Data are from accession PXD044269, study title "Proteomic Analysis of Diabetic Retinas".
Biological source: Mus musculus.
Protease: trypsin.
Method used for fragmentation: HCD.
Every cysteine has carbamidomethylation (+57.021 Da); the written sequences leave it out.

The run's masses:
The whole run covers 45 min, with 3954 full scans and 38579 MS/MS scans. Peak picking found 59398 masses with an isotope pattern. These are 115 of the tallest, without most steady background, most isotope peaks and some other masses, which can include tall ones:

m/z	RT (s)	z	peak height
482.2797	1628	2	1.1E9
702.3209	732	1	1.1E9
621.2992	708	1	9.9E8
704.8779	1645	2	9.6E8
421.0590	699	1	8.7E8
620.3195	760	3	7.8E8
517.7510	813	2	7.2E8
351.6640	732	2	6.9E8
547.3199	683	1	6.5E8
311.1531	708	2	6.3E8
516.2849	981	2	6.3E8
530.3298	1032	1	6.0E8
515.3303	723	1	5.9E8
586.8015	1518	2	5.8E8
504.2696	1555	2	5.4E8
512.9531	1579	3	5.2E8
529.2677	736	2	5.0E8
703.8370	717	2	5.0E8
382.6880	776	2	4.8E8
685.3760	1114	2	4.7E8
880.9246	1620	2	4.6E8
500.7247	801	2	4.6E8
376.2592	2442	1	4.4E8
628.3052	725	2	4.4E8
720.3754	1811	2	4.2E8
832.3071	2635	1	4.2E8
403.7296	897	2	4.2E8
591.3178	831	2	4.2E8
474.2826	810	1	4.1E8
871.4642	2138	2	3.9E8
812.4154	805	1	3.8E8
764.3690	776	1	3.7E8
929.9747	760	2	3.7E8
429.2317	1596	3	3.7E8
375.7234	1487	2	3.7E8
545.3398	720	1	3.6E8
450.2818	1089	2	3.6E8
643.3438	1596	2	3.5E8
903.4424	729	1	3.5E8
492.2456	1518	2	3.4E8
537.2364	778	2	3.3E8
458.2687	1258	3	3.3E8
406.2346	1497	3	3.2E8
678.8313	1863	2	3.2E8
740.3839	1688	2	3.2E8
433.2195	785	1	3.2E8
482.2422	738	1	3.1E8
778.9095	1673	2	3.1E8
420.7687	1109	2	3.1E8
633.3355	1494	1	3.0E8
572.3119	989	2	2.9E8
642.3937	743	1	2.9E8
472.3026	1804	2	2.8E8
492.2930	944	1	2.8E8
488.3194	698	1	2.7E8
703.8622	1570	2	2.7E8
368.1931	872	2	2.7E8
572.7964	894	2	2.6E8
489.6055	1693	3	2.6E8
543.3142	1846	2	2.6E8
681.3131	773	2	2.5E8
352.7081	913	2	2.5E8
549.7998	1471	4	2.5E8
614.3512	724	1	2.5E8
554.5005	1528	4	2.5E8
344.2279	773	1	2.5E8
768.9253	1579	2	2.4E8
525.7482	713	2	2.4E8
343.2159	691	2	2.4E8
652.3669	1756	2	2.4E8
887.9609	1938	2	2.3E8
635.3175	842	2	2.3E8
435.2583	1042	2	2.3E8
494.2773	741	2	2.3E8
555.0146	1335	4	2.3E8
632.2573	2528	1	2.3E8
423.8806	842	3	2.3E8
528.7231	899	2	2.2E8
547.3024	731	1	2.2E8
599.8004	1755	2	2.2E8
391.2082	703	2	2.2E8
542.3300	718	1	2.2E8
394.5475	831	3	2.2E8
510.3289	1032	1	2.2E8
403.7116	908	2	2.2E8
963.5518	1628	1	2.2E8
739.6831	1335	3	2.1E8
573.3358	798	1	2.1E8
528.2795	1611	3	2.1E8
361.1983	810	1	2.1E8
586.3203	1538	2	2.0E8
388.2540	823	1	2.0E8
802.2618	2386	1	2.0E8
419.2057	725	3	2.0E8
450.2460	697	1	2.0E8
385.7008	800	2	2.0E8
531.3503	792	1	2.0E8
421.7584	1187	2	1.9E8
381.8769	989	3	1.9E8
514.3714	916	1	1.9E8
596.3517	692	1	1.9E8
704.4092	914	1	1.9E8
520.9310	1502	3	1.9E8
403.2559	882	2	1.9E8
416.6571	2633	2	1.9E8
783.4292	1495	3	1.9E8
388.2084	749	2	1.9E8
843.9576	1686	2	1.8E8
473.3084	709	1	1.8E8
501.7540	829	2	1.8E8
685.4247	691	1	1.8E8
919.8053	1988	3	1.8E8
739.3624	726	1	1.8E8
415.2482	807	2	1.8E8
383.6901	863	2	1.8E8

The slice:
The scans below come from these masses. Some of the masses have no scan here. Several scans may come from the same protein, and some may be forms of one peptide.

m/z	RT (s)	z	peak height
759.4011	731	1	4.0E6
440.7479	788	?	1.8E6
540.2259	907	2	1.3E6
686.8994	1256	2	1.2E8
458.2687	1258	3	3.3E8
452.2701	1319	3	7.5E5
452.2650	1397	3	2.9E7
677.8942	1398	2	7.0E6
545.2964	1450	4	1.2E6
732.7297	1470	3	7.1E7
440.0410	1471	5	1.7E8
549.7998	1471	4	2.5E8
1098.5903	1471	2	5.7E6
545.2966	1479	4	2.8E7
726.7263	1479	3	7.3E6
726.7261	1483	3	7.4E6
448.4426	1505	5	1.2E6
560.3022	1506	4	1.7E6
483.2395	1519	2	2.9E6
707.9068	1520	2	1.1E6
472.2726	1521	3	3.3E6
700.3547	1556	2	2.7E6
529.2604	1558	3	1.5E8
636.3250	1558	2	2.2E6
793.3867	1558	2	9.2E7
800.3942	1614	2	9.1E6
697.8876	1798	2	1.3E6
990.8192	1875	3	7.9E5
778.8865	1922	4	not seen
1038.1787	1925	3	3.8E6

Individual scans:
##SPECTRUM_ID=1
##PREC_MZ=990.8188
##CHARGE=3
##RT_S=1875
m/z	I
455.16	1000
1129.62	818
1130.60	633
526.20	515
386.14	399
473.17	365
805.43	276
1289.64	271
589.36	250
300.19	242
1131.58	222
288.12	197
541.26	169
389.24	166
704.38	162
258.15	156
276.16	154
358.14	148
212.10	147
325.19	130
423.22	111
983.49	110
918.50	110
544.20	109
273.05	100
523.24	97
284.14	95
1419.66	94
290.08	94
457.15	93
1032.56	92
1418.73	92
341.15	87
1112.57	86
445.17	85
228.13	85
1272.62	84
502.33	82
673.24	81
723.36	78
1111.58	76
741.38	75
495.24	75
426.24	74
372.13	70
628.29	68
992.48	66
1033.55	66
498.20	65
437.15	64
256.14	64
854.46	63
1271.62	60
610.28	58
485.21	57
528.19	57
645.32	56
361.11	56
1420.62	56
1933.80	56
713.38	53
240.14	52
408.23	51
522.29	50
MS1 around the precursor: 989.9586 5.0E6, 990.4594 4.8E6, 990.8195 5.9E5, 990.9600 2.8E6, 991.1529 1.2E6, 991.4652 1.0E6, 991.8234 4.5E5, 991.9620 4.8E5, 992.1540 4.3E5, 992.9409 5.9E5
Match: SVLVQAGPWVGYEQANCKGEQFVFEK
Confidence: 90%
Other candidates: none in contention
Source protein: Beta-crystallin B2 (Crybb2, P62696)
Fragment assignments: y2-H2O at 258.15; y2 at 276.16; b3 at 300.19; y3 at 423.22; y4 at 522.29; y8 at 983.49; y9 at 1111.58; y9 M+1 at 1112.57; y10 at 1271.62; y10 M+1 at 1272.62

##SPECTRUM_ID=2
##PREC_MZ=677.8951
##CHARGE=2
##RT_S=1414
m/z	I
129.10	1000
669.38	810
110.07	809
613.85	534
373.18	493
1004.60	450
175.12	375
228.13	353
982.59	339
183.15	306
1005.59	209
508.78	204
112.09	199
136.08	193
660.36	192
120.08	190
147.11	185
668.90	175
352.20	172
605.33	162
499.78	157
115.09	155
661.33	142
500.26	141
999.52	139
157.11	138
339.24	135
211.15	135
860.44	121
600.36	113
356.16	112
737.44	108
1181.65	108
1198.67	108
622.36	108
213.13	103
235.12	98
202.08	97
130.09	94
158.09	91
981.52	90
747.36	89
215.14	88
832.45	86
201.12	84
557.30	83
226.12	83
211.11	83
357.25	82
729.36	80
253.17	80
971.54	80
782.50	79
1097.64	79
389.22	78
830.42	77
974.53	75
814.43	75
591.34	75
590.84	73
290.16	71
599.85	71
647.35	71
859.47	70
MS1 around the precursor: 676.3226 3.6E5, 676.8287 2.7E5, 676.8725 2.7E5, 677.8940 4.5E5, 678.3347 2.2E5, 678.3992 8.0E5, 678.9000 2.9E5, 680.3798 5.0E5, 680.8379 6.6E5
Match: unknown

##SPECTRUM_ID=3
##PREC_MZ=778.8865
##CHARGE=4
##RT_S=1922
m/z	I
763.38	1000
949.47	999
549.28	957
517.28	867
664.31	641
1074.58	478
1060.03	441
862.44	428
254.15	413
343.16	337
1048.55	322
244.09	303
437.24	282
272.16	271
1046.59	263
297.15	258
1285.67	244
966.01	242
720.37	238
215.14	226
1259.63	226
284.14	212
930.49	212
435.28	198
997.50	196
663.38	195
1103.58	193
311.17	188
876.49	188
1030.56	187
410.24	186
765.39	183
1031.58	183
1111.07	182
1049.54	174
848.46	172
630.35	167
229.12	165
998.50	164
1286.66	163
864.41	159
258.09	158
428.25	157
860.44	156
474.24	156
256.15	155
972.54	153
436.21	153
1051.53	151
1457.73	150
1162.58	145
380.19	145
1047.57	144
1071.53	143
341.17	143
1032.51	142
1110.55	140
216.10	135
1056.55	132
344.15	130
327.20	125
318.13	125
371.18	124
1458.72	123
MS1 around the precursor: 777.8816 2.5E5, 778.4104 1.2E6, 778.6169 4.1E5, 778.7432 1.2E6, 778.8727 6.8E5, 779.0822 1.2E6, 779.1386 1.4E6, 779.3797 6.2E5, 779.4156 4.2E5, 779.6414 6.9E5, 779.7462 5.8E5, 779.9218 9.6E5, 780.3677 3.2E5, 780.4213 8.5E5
Match: AGSVLVQAGPWVGYEQANCKGEQFVFE[Methyl]K
Confidence: 40%
Other candidates: something else, 60%
Source protein: Beta-crystallin B2 (Crybb2, P62696), if the peptide is right
Fragment assignments: b3 at 216.10; y2-H2O at 272.16; b4-H2O at 297.15; b5-H2O at 410.24; b5 at 428.25; y3 at 437.24; y14++ at 864.41; y8 at 997.50; b11-H2O at 1048.55; b11-NH3 at 1049.54

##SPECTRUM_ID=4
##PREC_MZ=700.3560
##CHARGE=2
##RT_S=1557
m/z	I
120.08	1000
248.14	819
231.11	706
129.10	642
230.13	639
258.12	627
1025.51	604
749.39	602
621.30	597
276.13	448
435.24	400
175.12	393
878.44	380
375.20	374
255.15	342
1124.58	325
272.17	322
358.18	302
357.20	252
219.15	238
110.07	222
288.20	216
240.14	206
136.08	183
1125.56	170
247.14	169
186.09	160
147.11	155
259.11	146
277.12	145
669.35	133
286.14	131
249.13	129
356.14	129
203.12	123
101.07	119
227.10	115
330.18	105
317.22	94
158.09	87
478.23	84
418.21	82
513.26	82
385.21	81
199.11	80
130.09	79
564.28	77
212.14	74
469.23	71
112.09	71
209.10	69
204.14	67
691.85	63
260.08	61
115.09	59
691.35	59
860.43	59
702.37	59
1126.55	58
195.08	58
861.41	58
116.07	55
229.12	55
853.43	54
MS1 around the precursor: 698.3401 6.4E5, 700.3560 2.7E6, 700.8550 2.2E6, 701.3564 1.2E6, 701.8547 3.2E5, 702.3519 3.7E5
Match: QFVFEKGEYPR
Confidence: 99%
Other candidates: none in contention
Source protein: Beta-crystallin B2 (Crybb2, P62696)
Fragment assignments: a1 at 101.07; immonium R-NH3 at 112.09; immonium F at 120.08; immonium Y at 136.08; y1-NH3 at 158.09; y1 at 175.12; int. FV-CO at 219.15; int. FV at 247.14; a2 at 248.14; y2-NH3 at 255.15; b2-H2O at 258.12; y2 at 272.17; b2 at 276.13; int. FE at 277.12; b3-H2O at 357.20; b3-NH3 at 358.18; b3 at 375.20; y3-NH3 at 418.21; y3 at 435.24; int. KGEY at 478.23; y8++ at 513.26; y4 at 564.28; y5 at 621.30; p-H2O++ at 691.35; p-H2O++ M+1 at 691.85; y6 at 749.39; y7-H2O at 860.43; y7-NH3 at 861.41; y7 at 878.44; y8 at 1025.51; y9 at 1124.58

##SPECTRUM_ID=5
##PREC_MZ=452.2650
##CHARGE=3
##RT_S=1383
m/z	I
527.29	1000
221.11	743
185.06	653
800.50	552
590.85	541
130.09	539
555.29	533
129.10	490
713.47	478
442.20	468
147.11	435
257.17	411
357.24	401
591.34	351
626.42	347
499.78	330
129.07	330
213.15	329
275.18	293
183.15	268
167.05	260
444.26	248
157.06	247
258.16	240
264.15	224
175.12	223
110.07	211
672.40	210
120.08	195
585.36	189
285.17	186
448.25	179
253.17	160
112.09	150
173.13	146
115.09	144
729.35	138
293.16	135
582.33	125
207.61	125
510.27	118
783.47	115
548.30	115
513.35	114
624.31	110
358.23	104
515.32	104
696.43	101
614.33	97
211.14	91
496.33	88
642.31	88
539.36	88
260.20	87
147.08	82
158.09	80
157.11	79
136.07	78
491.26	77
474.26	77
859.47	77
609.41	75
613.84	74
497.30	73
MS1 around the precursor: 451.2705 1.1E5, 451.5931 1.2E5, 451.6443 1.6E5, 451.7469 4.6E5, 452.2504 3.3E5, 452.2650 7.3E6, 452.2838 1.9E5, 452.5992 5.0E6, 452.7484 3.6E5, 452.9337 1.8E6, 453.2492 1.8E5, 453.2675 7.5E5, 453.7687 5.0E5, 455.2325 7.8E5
Match: RTD[Dehydrated]SLSSLRPIK
Confidence: 60%
Other candidates: RTDS[Dehydrated]LSSLRPIK, 20%; RT[Dehydrated]DSLSSLRPIK, 5%
These differ only in where the modification sits.
Source protein: Beta-crystallin B2 (Crybb2, P62696)
Fragment assignments, assuming the first: immonium R-NH3 at 112.09; y1-H2O at 129.10; y1-NH3 at 130.09; y1 at 147.11; b2 at 258.16; y2 at 260.20; y6++ at 357.24; b4 at 442.20; int. SSLR at 444.26; b9-NH3++ at 491.26; y4-NH3 at 496.33; b9++ at 499.78; y4 at 513.35; a5 at 527.29; b10++ at 548.30; b5 at 555.29; y11-H2O++ at 590.85; y11-NH3++ at 591.34; y5-NH3 at 609.41; b6-H2O at 624.31; b6 at 642.31; y6-NH3 at 696.43; y6 at 713.47; b7 at 729.35; y7-NH3 at 783.47; y7 at 800.50

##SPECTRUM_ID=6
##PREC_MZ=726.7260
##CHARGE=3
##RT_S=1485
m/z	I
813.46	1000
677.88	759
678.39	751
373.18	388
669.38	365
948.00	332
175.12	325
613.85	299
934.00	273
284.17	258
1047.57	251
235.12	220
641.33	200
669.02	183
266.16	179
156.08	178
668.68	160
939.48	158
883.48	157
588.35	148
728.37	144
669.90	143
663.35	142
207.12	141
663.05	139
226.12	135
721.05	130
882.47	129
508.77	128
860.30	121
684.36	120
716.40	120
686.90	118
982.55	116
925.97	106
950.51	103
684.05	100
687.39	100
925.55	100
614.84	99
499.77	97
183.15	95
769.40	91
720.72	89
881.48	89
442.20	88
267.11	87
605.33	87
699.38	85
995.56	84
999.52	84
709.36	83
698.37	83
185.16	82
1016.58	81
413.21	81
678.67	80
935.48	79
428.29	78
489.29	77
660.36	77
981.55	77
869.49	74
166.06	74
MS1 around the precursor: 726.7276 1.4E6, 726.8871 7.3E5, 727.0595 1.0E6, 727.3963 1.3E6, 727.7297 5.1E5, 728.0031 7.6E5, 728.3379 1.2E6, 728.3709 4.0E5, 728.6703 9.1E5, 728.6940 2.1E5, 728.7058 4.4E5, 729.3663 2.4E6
Match: RTDSLSSLRPIKVD[Dehydrated]SQEHK
Confidence: 25%
Other candidates: RTDSLSSLRPIKVDS[Dehydrated]QEHK, 10%; something else, 65%
These differ only in where the modification sits.
Source protein: Beta-crystallin B2 (Crybb2, P62696), if the peptide is right
Fragment assignments, assuming the first: y2-H2O at 266.16; y2 at 284.17; b3 at 373.18; y3 at 413.21; b4-H2O at 442.20; b9-H2O++ at 499.77; b9++ at 508.77; b11-NH3++ at 605.33; b11++ at 613.85; b12-NH3++ at 669.38; y12++ at 716.40; p-H2O+++ at 720.72; p-NH3+++ at 721.05; b16++ at 883.48; b17-NH3++ at 939.48; b17++ at 948.00; b9-NH3 at 999.52; y9-H2O at 1047.57

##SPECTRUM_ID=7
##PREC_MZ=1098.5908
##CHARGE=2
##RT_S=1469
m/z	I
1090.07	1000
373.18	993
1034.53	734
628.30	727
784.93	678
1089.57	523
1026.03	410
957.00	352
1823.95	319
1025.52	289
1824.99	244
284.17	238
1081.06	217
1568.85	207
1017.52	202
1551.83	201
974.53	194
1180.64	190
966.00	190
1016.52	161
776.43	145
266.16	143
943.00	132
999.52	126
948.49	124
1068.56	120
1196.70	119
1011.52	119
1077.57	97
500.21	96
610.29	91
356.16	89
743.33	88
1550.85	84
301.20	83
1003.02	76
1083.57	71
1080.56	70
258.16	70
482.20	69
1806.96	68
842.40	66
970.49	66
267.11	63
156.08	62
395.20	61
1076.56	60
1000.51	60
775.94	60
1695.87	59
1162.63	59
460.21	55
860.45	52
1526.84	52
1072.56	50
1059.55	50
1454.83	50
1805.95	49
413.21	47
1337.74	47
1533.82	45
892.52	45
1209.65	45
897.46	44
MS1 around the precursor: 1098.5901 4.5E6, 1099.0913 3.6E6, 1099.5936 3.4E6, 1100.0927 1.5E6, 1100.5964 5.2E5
Match: RTDSLSSLRPIKVDSQEHK
Confidence: 99%
Other candidates: none in contention
Source protein: Beta-crystallin B2 (Crybb2, P62696)
Fragment assignments: b2 at 258.16; y2-H2O at 266.16; int. EH at 267.11; y2 at 284.17; b3-NH3 at 356.16; b3 at 373.18; y3-H2O at 395.20; y3 at 413.21; b4 at 460.21; int. SQEH at 482.20; y5-H2O at 610.29; y5 at 628.30; y6 at 743.33; b14-H2O++ at 775.94; b14-NH3++ at 776.43; b14++ at 784.93; y7 at 842.40; b8 at 860.45; b17-NH3++ at 948.49; b17++ at 957.00; y8 at 970.49; b9-NH3 at 999.52; y18-H2O++ at 1011.52; b18-H2O++ at 1016.52; b18++ at 1025.52; b18++ M+1 at 1026.03; y9 at 1083.57; p-H2O++ at 1089.57; p-NH3++ at 1090.07; y10-H2O at 1162.63; y10 at 1180.64; b11-NH3 at 1209.65; b12-NH3 at 1337.74; b14-H2O at 1550.85; b14-NH3 at 1551.83; b14 at 1568.85; y16-H2O at 1805.95; y16-NH3 at 1806.96; y16 at 1823.95

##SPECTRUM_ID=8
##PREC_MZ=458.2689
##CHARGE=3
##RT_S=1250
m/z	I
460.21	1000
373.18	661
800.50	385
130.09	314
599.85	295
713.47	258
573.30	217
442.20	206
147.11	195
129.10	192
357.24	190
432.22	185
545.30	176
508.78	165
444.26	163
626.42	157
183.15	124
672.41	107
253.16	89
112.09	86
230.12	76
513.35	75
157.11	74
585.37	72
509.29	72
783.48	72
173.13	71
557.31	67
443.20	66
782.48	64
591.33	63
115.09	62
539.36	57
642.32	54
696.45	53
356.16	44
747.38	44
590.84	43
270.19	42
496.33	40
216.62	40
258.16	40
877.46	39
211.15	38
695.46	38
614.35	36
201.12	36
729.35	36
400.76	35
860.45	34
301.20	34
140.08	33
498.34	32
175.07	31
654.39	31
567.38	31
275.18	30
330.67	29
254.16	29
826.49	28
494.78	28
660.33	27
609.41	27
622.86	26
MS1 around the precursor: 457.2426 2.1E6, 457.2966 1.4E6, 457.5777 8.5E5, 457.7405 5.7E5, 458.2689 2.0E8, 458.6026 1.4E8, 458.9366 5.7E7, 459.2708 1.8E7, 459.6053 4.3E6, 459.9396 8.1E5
Compared with scan 7, this peptide measures about 823.38 Da lighter. Shared peaks include scan 7's b2, b3, b4 and b8.
Match: RTDSLSSLRPIK
Confidence: 99%
Other candidates: none in contention
Source protein: Beta-crystallin B2 (Crybb2, P62696)
Fragment assignments: immonium R-NH3 at 112.09; y1-H2O at 129.10; y1-NH3 at 130.09; y1 at 147.11; int. SL-CO at 173.13; int. SS at 175.07; int. PI-CO at 183.15; int. SL at 201.12; int. PI at 211.15; b2 at 258.16; int. LR at 270.19; b6++ at 330.67; b3-NH3 at 356.16; y6++ at 357.24; b3 at 373.18; y7++ at 400.76; a4 at 432.22; b4-H2O at 442.20; int. SSLR at 444.26; b4 at 460.21; y4-NH3 at 496.33; b9++ at 508.78; y4 at 513.35; a5 at 545.30; b10++ at 557.31; b5 at 573.30; y11-H2O++ at 599.85; y5-NH3 at 609.41; b6-H2O at 642.32; b6 at 660.33; y6-H2O at 695.46; y6-NH3 at 696.45; y6 at 713.47; b7-H2O at 729.35; b7 at 747.38; y7-H2O at 782.48; y7-NH3 at 783.48; y7 at 800.50; b8 at 860.45

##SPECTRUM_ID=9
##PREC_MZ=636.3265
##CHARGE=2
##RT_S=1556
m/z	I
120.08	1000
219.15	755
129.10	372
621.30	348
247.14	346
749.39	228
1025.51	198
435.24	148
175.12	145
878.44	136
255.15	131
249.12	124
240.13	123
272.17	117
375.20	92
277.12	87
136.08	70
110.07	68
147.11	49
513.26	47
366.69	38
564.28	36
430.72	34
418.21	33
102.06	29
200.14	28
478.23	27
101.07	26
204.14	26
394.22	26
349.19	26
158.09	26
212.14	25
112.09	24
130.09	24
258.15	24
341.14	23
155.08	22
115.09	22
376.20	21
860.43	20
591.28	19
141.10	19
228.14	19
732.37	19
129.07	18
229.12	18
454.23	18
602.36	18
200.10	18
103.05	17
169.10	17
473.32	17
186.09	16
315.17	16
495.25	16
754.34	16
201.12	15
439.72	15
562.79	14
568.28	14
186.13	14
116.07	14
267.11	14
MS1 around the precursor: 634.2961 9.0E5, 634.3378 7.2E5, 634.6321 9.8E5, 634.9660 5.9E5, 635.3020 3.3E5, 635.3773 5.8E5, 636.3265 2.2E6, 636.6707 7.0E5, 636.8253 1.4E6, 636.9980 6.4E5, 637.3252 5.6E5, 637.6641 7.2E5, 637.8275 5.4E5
Compared with scan 4, the neutral mass is about 128.06 Da lighter. The two peak together, so the shorter may have broken off the longer in the ion source. Shared peaks include scan 4's y2, y3, y4, y5, y6, y7, y8 and y8++. Moved by the same mass: that scan's b3 to 247.14 (b2 here).
Match: FVFEKGEYPR
Confidence: 99%
Other candidates: none in contention
Source protein: Beta-crystallin B2 (Crybb2, P62696)
Fragment assignments: immonium E at 102.06; immonium R-NH3 at 112.09; immonium F at 120.08; immonium Y at 136.08; y1-NH3 at 158.09; y1 at 175.12; int. KG at 186.13; a2 at 219.15; int. EK-H2O at 240.13; b2 at 247.14; int. FE-CO at 249.12; y2-NH3 at 255.15; int. EK at 258.15; y2 at 272.17; int. FE at 277.12; int. EKG at 315.17; y6-NH3++ at 366.69; y6++ at 375.20; b3 at 394.22; y3-NH3 at 418.21; y7-H2O++ at 430.72; y3 at 435.24; y7++ at 439.72; int. KGEY at 478.23; y8++ at 513.26; y9++ at 562.79; y4 at 564.28; y5 at 621.30; y6-NH3 at 732.37; y6 at 749.39; y7-H2O at 860.43; y7 at 878.44; y8 at 1025.51

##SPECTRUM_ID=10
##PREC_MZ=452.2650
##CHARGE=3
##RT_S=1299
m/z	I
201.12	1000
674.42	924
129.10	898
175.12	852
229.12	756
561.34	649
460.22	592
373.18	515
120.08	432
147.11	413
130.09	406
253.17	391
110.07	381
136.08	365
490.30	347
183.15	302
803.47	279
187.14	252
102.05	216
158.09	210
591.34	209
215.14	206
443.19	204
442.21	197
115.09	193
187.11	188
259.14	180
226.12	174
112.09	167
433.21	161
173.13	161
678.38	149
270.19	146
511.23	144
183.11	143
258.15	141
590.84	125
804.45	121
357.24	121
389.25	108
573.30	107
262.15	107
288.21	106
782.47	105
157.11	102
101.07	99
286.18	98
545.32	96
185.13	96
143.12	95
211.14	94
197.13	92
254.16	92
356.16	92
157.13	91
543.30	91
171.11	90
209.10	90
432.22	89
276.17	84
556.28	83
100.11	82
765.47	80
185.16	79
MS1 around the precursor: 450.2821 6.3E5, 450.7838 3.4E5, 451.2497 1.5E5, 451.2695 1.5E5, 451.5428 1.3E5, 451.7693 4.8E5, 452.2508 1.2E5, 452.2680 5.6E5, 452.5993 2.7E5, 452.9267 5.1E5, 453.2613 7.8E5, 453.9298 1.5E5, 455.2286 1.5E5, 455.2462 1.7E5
Match: RTDSLS[Dehydrated]SLRPIK
Confidence: 35%
Other candidates: something else, 65%
Source protein: Beta-crystallin B2 (Crybb2, P62696), if the peptide is right
Fragment assignments: immonium R-NH3 at 112.09; y1-H2O at 129.10; y1-NH3 at 130.09; y1 at 147.11; b3-NH3 at 356.16; y6++ at 357.24; b3 at 373.18; a4 at 432.22; b4-H2O at 442.21; b4-NH3 at 443.19; b4 at 460.22; b5 at 573.30; y11-H2O++ at 590.84; y7-NH3 at 765.47; y7 at 782.47

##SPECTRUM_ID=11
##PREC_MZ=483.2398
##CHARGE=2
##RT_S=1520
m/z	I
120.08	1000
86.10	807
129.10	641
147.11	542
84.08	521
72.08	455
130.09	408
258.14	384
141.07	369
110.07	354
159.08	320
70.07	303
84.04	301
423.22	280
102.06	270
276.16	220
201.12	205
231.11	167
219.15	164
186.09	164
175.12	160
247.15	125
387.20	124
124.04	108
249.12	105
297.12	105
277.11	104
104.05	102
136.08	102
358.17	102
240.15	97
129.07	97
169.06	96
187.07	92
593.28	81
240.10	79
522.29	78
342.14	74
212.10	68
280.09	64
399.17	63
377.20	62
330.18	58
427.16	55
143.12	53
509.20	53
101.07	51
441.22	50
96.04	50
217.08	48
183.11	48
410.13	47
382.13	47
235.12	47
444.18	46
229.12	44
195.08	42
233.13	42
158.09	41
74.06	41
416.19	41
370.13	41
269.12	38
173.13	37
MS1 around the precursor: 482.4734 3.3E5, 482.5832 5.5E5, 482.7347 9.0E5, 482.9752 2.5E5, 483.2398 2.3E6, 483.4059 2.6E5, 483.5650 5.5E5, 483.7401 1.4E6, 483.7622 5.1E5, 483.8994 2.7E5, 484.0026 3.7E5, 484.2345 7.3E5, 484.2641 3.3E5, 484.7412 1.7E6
Compared with scan 1, this peptide measures about 2004.97 Da lighter. Shared peaks include that scan's y2, y3 and y4.
Match: GE[Dehydrated]QFVFEK
Confidence: 85%
Other candidates: something else, 15%
Source protein: Beta-crystallin B2 (Crybb2, P62696)
Fragment assignments: immonium V at 72.08; immonium E-H2O at 84.04; immonium K-NH3 at 84.08; immonium Q at 101.07; immonium E at 102.06; immonium F at 120.08; y1-H2O at 129.10; y1-NH3 at 130.09; a2 at 141.07; y1 at 147.11; b2 at 169.06; y2-H2O at 258.14; y2 at 276.16; b3-NH3 at 280.09; b3 at 297.12; y3 at 423.22; b4-NH3 at 427.16; b4 at 444.18; y4 at 522.29

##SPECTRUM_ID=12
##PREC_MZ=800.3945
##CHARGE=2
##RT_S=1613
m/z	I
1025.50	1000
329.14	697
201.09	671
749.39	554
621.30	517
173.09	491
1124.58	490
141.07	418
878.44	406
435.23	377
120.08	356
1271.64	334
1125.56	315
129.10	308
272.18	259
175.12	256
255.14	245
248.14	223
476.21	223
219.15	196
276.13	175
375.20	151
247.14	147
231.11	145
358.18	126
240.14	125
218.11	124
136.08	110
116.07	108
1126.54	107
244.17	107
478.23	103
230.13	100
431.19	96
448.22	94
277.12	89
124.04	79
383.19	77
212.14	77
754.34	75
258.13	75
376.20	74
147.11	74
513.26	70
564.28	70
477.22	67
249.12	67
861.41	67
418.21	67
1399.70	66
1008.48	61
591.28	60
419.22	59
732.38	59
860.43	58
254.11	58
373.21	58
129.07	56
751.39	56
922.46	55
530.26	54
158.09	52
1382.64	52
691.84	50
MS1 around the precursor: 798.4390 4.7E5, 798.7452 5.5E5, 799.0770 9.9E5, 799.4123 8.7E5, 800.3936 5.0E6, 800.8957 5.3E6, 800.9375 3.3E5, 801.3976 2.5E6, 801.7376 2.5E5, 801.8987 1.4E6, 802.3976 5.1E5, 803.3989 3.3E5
Relative to scan 4, this peptide measures about 200.08 Da heavier. Shared peaks include scan 4's y3, y4, y5, y6, y7, y8, y8++ and y9. Moved by the same mass: scan 4's b2 to 476.21 (b4 here).
Match: GE[Methyl]QFVFEKGEYPR
Confidence: 90%
Other candidates: none in contention
Source protein: Beta-crystallin B2 (Crybb2, P62696)
Fragment assignments: immonium F at 120.08; immonium Y at 136.08; y1-NH3 at 158.09; a2 at 173.09; y1 at 175.12; b2 at 201.09; int. FV-CO at 219.15; int. FV at 247.14; int. QF-CO at 248.14; int. FE-CO at 249.12; y2-NH3 at 255.14; int. QF at 276.13; int. FE at 277.12; b3 at 329.14; y6++ at 375.20; y3-NH3 at 418.21; y3 at 435.23; a4 at 448.22; b4 at 476.21; int. KGEY at 478.23; y8++ at 513.26; y4 at 564.28; y5 at 621.30; y11-NH3++ at 691.84; y6 at 749.39; y7-H2O at 860.43; y7-NH3 at 861.41; y7 at 878.44; y8-NH3 at 1008.48; y8 at 1025.50; y9 at 1124.58; y10 at 1271.64; y11 at 1399.70

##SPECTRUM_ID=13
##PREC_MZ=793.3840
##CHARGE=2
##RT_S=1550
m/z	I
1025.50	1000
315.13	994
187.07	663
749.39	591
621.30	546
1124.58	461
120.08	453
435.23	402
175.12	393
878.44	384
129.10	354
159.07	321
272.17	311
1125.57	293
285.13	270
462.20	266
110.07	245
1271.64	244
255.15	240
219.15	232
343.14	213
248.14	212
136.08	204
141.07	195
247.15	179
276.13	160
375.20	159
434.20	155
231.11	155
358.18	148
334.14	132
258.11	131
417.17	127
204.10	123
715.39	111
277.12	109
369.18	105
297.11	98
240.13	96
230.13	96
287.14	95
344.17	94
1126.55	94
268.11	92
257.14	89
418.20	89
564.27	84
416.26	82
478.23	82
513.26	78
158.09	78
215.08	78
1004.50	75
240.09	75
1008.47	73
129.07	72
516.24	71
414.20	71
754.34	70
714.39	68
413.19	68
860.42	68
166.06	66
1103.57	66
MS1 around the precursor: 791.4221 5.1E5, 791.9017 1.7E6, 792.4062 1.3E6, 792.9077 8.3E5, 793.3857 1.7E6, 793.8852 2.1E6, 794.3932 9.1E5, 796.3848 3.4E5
Relative to scan 12, the neutral mass is about 14.02 Da lighter. The peaks in common include that scan's y5, y6, y6++, y7, y8, y8++, y9 and y10. Moved by the same mass: scan 12's b2 to 187.07, b3 to 315.13, b4 to 462.20.
Match: GEQFVFEKGEYPR
Confidence: 99%
Other candidates: none in contention
Source protein: Beta-crystallin B2 (Crybb2, P62696)
Fragment assignments: immonium F at 120.08; immonium Y at 136.08; y1-NH3 at 158.09; a2 at 159.07; y1 at 175.12; b2 at 187.07; int. FV-CO at 219.15; int. FV at 247.15; int. QF-CO at 248.14; y2-NH3 at 255.15; y2 at 272.17; int. QF at 276.13; int. FE at 277.12; a3 at 287.14; b3-H2O at 297.11; b3 at 315.13; y6++ at 375.20; y3-NH3 at 418.20; a4 at 434.20; y3 at 435.23; b4 at 462.20; int. KGEY at 478.23; y8++ at 513.26; y4 at 564.27; y5 at 621.30; y6 at 749.39; y7-H2O at 860.42; y7 at 878.44; y8-NH3 at 1008.47; y8 at 1025.50; y9 at 1124.58; y10 at 1271.64

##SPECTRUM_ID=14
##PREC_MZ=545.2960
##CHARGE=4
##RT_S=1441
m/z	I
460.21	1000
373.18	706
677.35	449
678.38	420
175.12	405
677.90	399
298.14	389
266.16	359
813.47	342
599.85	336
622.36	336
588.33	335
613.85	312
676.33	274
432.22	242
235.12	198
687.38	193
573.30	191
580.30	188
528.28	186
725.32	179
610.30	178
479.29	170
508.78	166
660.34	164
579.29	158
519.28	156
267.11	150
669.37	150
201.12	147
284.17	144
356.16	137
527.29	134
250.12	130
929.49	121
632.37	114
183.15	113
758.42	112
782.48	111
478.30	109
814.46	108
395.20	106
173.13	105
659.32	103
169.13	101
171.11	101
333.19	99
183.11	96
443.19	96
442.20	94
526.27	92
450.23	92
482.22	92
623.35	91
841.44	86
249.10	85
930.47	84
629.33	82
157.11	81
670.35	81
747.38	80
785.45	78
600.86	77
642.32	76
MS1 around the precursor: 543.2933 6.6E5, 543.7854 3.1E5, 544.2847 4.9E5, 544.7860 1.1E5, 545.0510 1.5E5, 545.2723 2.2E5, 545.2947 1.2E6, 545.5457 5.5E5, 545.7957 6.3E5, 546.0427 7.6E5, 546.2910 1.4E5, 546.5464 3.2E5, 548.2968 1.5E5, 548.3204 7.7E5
Match: RTDSLSSLRPIKVDSQE[Dehydrated]HK
Confidence: 50%
Other candidates: RTDSLSSLRPIKVDS[Dehydrated]QEHK, 30%; RTDSLSSLRPIKVD[Dehydrated]SQEHK, 10%
These differ only in where the modification sits.
Source protein: Beta-crystallin B2 (Crybb2, P62696)
Fragment assignments, assuming the first: y2-H2O at 266.16; y2 at 284.17; b3-NH3 at 356.16; b3 at 373.18; y3 at 395.20; a4 at 432.22; b4-H2O at 442.20; b4-NH3 at 443.19; b4 at 460.21; b9++ at 508.78; b5 at 573.30; y5 at 610.30; b11++ at 613.85; b6-H2O at 642.32; b6 at 660.34; b12-NH3++ at 669.37; b12++ at 677.90; y6 at 725.32; b7 at 747.38

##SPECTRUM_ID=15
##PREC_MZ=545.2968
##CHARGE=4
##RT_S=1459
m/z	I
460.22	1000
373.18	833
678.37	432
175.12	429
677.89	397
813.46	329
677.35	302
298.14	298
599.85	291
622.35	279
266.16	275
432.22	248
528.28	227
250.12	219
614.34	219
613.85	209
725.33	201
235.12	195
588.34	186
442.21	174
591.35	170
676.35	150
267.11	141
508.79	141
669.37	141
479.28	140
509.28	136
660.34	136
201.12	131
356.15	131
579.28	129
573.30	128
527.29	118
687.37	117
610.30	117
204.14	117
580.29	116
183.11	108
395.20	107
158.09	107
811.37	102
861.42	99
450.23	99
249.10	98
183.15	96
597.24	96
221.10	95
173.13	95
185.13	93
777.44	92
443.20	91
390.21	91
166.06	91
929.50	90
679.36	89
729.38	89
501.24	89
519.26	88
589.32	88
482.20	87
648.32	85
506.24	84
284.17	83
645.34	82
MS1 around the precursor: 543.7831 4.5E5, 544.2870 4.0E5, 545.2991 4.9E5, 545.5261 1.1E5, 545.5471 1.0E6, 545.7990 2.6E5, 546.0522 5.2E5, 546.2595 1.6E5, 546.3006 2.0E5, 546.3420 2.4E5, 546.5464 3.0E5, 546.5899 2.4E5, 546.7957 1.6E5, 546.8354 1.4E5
Match: unassigned

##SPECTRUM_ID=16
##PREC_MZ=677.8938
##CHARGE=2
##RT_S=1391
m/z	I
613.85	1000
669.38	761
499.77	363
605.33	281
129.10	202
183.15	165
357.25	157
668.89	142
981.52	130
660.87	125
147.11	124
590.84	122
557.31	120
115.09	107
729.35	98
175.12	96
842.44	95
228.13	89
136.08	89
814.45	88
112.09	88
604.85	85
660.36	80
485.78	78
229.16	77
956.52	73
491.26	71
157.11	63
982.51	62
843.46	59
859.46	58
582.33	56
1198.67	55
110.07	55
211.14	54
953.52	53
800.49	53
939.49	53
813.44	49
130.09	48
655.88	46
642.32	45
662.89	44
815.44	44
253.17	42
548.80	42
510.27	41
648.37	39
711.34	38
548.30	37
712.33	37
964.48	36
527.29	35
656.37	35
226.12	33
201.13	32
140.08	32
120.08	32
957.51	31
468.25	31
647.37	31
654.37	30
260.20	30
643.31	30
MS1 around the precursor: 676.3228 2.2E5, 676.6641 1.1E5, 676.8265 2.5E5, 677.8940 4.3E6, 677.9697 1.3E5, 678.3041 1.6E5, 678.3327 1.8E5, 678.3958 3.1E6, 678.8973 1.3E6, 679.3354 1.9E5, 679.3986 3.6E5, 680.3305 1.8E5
Match: RTD[Dehydrated]SLSSLRPIK
Confidence: 45%
Other candidates: RT[Dehydrated]DSLSSLRPIK, 25%; RTDS[Dehydrated]LSSLRPIK, 15%; something else, 15%
These differ only in where the modification sits.
Source protein: Beta-crystallin B2 (Crybb2, P62696)
Fragment assignments, assuming the first: immonium R-NH3 at 112.09; y1-H2O at 129.10; y1-NH3 at 130.09; y1 at 147.11; y2 at 260.20; y3 at 357.25; b9-NH3++ at 491.26; b9++ at 499.77; b10++ at 548.30; b10++ M+1 at 548.80; y11-H2O++ at 590.84; b11++ at 604.85; b6 at 642.32; p-H2O++ at 668.89; p-NH3++ at 669.38; b7-H2O at 711.34; b7-NH3 at 712.33; b7 at 729.35; y7 at 800.49; b8 at 842.44; b9-NH3 at 981.52; y11 at 1198.67

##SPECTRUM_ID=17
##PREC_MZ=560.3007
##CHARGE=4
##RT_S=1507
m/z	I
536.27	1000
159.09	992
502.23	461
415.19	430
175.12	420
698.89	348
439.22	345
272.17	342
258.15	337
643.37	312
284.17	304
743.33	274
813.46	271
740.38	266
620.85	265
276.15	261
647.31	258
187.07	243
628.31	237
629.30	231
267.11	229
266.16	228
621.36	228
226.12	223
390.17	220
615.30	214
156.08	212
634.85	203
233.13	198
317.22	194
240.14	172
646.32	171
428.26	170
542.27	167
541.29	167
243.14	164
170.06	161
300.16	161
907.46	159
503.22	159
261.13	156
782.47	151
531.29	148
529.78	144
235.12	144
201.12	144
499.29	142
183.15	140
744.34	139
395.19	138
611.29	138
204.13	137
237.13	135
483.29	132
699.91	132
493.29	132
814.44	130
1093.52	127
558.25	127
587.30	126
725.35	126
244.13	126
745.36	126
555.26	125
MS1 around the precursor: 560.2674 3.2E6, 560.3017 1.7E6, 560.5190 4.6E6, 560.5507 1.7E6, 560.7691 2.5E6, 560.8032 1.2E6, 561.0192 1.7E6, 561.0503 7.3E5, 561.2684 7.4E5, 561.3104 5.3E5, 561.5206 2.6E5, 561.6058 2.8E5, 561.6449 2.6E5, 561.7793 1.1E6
Relative to scan 7, the neutral mass is about 42.01 Da heavier. Recurring here: that scan's y2, y5 and y6. Moved by the same mass: scan 7's b3 to 415.19, b4 to 502.23.
Match: [Acetyl]-RTDSLSSLRPIKVDSQEHK
Confidence: 85%
Other candidates: something else, 15%
Source protein: Beta-crystallin B2 (Crybb2, P62696)
Fragment assignments: a2 at 272.17; y2 at 284.17; b7++ at 395.19; b3 at 415.19; b13+++ at 499.29; b4 at 502.23; b9++ at 529.78; b5 at 615.30; y5 at 628.31; b11++ at 634.85; b12++ at 698.89; y6 at 743.33

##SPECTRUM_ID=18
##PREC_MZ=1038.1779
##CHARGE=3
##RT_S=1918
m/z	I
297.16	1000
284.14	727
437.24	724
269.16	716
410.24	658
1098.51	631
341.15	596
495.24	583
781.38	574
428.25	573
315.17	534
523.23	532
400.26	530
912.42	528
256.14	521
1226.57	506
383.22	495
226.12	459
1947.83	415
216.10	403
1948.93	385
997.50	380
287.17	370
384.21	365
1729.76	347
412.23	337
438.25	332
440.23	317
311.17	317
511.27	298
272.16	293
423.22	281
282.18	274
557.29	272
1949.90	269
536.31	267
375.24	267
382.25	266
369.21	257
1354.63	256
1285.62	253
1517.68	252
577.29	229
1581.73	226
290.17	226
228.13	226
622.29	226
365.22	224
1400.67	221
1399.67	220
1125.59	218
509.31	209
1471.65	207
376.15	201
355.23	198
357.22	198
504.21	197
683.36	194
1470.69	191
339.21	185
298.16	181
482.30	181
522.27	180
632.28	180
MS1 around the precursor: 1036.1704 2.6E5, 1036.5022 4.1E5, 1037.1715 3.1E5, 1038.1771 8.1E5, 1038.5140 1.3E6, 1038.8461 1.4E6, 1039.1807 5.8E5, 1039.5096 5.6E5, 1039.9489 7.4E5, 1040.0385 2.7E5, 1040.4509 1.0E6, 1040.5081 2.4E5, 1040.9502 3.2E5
Match: AGSVLVQAGPWVGYEQANCKGEQFVFE[Methyl]K
Confidence: 40%
Other candidates: something else, 60%
Source protein: Beta-crystallin B2 (Crybb2, P62696), if the peptide is right
Fragment assignments: b3 at 216.10; int. AGP at 226.12; y2-H2O at 272.16; a4 at 287.17; y2 at 290.17; b4-H2O at 297.16; b4 at 315.17; int. GSVL at 357.22; a5 at 400.26; b5-H2O at 410.24; b5 at 428.25; y3 at 437.24; int. GPWV at 440.23; b6-H2O at 509.31; int. QFVF at 522.27; y4 at 536.31; y5 at 683.36; y8 at 997.50; y9 at 1125.59; y10 at 1285.62; y11 at 1399.67; y11 M+1 at 1400.67; y12 at 1470.69; y13-NH3 at 1581.73

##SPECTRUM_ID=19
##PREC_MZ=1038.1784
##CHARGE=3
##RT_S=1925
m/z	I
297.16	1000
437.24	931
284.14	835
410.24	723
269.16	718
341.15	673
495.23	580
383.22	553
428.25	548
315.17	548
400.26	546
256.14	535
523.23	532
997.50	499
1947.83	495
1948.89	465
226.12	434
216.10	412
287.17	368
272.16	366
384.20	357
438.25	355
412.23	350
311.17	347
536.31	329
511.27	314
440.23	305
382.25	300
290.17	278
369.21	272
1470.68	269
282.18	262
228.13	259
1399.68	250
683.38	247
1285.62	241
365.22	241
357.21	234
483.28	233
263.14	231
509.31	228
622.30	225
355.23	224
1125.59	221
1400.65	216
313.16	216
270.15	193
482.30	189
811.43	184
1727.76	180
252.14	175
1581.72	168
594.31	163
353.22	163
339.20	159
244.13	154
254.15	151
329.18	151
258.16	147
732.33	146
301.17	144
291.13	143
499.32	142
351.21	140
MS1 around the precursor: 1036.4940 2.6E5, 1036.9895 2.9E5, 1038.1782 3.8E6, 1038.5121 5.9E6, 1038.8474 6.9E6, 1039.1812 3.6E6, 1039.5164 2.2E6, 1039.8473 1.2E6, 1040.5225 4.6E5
Match: AGSVLVQAGPWVGYEQANCKGEQFVFE[Methyl]K
Confidence: 40%
Other candidates: something else, 60%
Source protein: Beta-crystallin B2 (Crybb2, P62696), if the peptide is right
Fragment assignments: b3 at 216.10; int. AGP at 226.12; y2-H2O at 272.16; a4 at 287.17; y2 at 290.17; b4-H2O at 297.16; b4 at 315.17; int. GSVL at 357.21; a5 at 400.26; b5-H2O at 410.24; b5 at 428.25; y3 at 437.24; int. GPWV at 440.23; b6-H2O at 509.31; y4 at 536.31; y5 at 683.38; int. PWVGYE at 732.33; y6 at 811.43; y8 at 997.50; y9 at 1125.59; y10 at 1285.62; y11 at 1399.68; y13-NH3 at 1581.72

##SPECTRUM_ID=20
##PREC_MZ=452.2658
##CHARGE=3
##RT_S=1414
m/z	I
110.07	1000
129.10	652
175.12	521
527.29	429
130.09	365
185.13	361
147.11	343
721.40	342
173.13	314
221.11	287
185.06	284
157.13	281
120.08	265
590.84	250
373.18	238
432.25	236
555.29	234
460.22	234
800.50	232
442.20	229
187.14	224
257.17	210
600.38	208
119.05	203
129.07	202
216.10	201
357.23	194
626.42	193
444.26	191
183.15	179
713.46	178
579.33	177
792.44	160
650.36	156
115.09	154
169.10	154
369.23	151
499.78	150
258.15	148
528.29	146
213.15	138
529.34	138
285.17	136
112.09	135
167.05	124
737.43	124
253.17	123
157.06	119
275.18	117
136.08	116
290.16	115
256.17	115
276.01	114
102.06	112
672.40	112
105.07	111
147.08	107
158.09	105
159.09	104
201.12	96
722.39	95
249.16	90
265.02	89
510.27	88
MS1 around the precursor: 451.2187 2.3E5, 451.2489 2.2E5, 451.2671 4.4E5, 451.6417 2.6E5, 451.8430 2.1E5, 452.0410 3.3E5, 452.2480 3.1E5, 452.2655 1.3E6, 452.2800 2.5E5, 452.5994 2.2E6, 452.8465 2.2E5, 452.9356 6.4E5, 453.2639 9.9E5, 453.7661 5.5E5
Against scan 8, this peptide measures about 18.01 Da lighter. Recurring here: that scan's b2, b3, y1, y6, y6++ and y7. Moved by the same mass, divided by the ion's charge: that scan's b4 to 442.20, b5 to 555.29, b9++ to 499.78.
Match: RTDS[Dehydrated]LSSLRPIK
Confidence: 60%
Other candidates: RTD[Dehydrated]SLSSLRPIK, 10%; something else, 30%
These differ only in where the modification sits.
Source protein: Beta-crystallin B2 (Crybb2, P62696), if the peptide is right
Fragment assignments, assuming the first: immonium R-NH3 at 112.09; y1-H2O at 129.10; y1-NH3 at 130.09; y1 at 147.11; b2 at 258.15; y6++ at 357.23; b3 at 373.18; b4 at 442.20; b9++ at 499.78; a5 at 527.29; b5 at 555.29; y11-H2O++ at 590.84; y6 at 713.46; y7 at 800.50

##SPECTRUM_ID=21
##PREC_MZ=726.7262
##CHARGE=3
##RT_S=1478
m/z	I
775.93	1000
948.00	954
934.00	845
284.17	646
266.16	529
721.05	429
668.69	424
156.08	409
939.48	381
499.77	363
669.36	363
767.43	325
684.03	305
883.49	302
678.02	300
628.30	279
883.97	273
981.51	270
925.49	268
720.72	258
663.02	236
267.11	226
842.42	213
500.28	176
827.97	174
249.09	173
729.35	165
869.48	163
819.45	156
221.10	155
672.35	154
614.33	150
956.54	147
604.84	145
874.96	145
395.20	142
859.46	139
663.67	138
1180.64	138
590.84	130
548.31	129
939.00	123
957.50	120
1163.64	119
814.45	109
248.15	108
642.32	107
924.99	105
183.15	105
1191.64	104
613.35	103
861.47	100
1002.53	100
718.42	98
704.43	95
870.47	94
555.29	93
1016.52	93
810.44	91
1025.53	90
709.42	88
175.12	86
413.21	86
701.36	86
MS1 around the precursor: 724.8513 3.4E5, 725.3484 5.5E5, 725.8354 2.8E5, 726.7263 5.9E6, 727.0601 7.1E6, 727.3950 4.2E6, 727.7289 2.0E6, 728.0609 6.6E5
Match: RTD[Dehydrated]SLSSLRPIKVDSQEHK
Confidence: 40%
Other candidates: RT[Dehydrated]DSLSSLRPIKVDSQEHK, 25%; RTDS[Dehydrated]LSSLRPIKVDSQEHK, 15%; something else, 20%
These differ only in where the modification sits.
Source protein: Beta-crystallin B2 (Crybb2, P62696), if the peptide is right
Fragment assignments, assuming the first: y2-H2O at 266.16; int. EH at 267.11; y2 at 284.17; y3-H2O at 395.20; y3 at 413.21; b9++ at 499.77; b5 at 555.29; b11++ at 604.84; y5 at 628.30; b6 at 642.32; b13-H2O++ at 709.42; b13++ at 718.42; p-H2O+++ at 720.72; p-NH3+++ at 721.05; b7 at 729.35; b14-NH3++ at 767.43; b14++ at 775.93; b15-H2O++ at 810.44; b15++ at 819.45; b16-NH3++ at 874.96; b17-H2O++ at 939.00; b17-NH3++ at 939.48; b17++ at 948.00; b9-NH3 at 981.51; y18-H2O++ at 1002.53; b18++ at 1016.52; y10 at 1180.64; b11-NH3 at 1191.64

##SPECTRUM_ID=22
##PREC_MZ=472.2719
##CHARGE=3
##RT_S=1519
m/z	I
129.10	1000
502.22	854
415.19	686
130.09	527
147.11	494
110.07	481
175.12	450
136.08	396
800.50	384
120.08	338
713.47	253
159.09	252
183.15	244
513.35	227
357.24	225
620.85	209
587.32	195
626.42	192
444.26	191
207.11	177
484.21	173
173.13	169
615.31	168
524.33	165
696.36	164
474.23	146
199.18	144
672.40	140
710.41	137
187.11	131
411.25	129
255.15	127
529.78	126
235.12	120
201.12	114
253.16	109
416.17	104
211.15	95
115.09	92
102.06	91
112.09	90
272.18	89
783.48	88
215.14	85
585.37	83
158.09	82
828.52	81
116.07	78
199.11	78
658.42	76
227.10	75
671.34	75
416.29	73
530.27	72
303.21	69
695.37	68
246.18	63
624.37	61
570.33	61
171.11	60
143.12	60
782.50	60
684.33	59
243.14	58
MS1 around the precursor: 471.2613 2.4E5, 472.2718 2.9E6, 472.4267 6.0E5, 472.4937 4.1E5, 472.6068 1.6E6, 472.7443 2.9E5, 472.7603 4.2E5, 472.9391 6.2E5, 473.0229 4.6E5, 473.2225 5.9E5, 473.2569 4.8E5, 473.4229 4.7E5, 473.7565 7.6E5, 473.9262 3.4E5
Compared with scan 8, this peptide measures about 42.01 Da heavier. The peaks in common include scan 8's y1, y4, y6, y6++ and y7. Shifted by that mass, divided by the ion's charge: scan 8's b3 to 415.19, b4 to 502.22, b5 to 615.31, b9++ to 529.78.
Match: [Acetyl]-RTDSLSSLRPIK
Confidence: 85%
Other candidates: something else, 15%
Source protein: Beta-crystallin B2 (Crybb2, P62696)
Fragment assignments: immonium R-NH3 at 112.09; y1-H2O at 129.10; y1-NH3 at 130.09; y1 at 147.11; a2 at 272.18; y6++ at 357.24; b3 at 415.19; int. SSLR at 444.26; a4 at 474.23; b4-H2O at 484.21; b4 at 502.22; y4 at 513.35; b9++ at 529.78; a5 at 587.32; b5 at 615.31; b6-H2O at 684.33; y6 at 713.47; y7-H2O at 782.50; y7-NH3 at 783.48; y7 at 800.50

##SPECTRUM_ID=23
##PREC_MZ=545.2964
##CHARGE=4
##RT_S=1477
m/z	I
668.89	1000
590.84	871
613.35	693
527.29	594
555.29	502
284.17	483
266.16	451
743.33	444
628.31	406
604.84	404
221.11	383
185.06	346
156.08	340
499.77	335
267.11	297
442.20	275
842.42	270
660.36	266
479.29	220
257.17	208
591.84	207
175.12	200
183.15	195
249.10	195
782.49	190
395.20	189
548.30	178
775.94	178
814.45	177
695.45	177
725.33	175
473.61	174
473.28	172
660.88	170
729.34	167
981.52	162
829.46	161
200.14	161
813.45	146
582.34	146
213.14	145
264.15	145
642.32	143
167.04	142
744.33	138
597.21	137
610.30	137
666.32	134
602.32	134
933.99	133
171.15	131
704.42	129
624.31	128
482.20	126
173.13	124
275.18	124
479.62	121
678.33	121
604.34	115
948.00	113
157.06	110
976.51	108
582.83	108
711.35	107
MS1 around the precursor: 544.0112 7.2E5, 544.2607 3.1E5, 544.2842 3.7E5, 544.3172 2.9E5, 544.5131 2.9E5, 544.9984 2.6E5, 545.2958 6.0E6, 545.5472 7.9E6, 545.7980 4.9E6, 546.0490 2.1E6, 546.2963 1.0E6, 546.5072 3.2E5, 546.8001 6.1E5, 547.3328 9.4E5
Match: RTD[Dehydrated]SLSSLRPIKVDSQEHK
Confidence: 45%
Other candidates: RT[Dehydrated]DSLSSLRPIKVDSQEHK, 25%; RTDS[Dehydrated]LSSLRPIKVDSQEHK, 15%; something else, 15%
These differ only in where the modification sits.
Source protein: Beta-crystallin B2 (Crybb2, P62696)
Fragment assignments, assuming the first: y2-H2O at 266.16; y2 at 284.17; y3-H2O at 395.20; b4 at 442.20; b13+++ at 479.29; int. SQEH at 482.20; b9++ at 499.77; a5 at 527.29; b10++ at 548.30; b5 at 555.29; b11++ at 604.84; y5-H2O at 610.30; b6-H2O at 624.31; y5 at 628.31; b6 at 642.32; b12-NH3++ at 660.36; b12++ at 668.89; b7-H2O at 711.35; y6-H2O at 725.33; b7 at 729.34; y6 at 743.33; b14++ at 775.94; b17++ at 948.00; b9-NH3 at 981.52

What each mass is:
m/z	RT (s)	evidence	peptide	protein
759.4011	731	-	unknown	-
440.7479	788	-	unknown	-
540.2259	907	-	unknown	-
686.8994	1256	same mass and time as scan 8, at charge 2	RTDSLSSLRPIK	Crybb2
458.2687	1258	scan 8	RTDSLSSLRPIK	Crybb2
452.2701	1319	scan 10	RTDSLS[Dehydrated]SLRPIK (only a guess)	Crybb2, if the peptide is right
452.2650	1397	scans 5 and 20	RTDS[Dehydrated]LSSLRPIK (uncertain)	Crybb2, if the peptide is right
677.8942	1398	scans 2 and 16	RTD[Dehydrated]SLSSLRPIK (site uncertain)	Crybb2
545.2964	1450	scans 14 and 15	RTDSLSSLRPIKVDSQE[Dehydrated]HK (site uncertain)	Crybb2
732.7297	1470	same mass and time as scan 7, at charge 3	RTDSLSSLRPIKVDSQEHK	Crybb2
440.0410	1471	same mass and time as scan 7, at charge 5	RTDSLSSLRPIKVDSQEHK	Crybb2
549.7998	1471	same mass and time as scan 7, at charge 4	RTDSLSSLRPIKVDSQEHK	Crybb2
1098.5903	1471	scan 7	RTDSLSSLRPIKVDSQEHK	Crybb2
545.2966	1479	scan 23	RTD[Dehydrated]SLSSLRPIKVDSQEHK (site uncertain)	Crybb2
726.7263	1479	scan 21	RTD[Dehydrated]SLSSLRPIKVDSQEHK (only a guess)	Crybb2, if the peptide is right
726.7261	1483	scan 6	RTDSLSSLRPIKVD[Dehydrated]SQEHK (only a guess)	Crybb2, if the peptide is right
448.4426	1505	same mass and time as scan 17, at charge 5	[Acetyl]-RTDSLSSLRPIKVDSQEHK	Crybb2
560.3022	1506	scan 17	[Acetyl]-RTDSLSSLRPIKVDSQEHK	Crybb2
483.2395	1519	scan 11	GE[Dehydrated]QFVFEK	Crybb2
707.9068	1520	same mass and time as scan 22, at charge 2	[Acetyl]-RTDSLSSLRPIK	Crybb2
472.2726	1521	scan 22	[Acetyl]-RTDSLSSLRPIK	Crybb2
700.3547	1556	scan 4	QFVFEKGEYPR	Crybb2
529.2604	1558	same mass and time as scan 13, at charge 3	GEQFVFEKGEYPR	Crybb2
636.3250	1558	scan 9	FVFEKGEYPR	Crybb2
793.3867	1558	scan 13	GEQFVFEKGEYPR	Crybb2
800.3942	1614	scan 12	GE[Methyl]QFVFEKGEYPR	Crybb2
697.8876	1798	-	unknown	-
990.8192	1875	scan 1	SVLVQAGPWVGYEQANCKGEQFVFEK	Crybb2
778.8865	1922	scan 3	AGSVLVQAGPWVGYEQANCKGEQFVFE[Methyl]K (only a guess)	Crybb2, if the peptide is right
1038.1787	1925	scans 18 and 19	AGSVLVQAGPWVGYEQANCKGEQFVFE[Methyl]K (only a guess)	Crybb2, if the peptide is right

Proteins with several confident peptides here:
- Scans 1, 4, 5, 7, 8, 9, 11, 12, 13, 14, 16, 17, 22 and 23: 7 peptides of Beta-crystallin B2 (Crybb2, P62696). These scans cover residues 51-81 and 90-108 of its 205 residues. Scans 3, 6, 10, 18, 19, 20 and 21 may belong here too.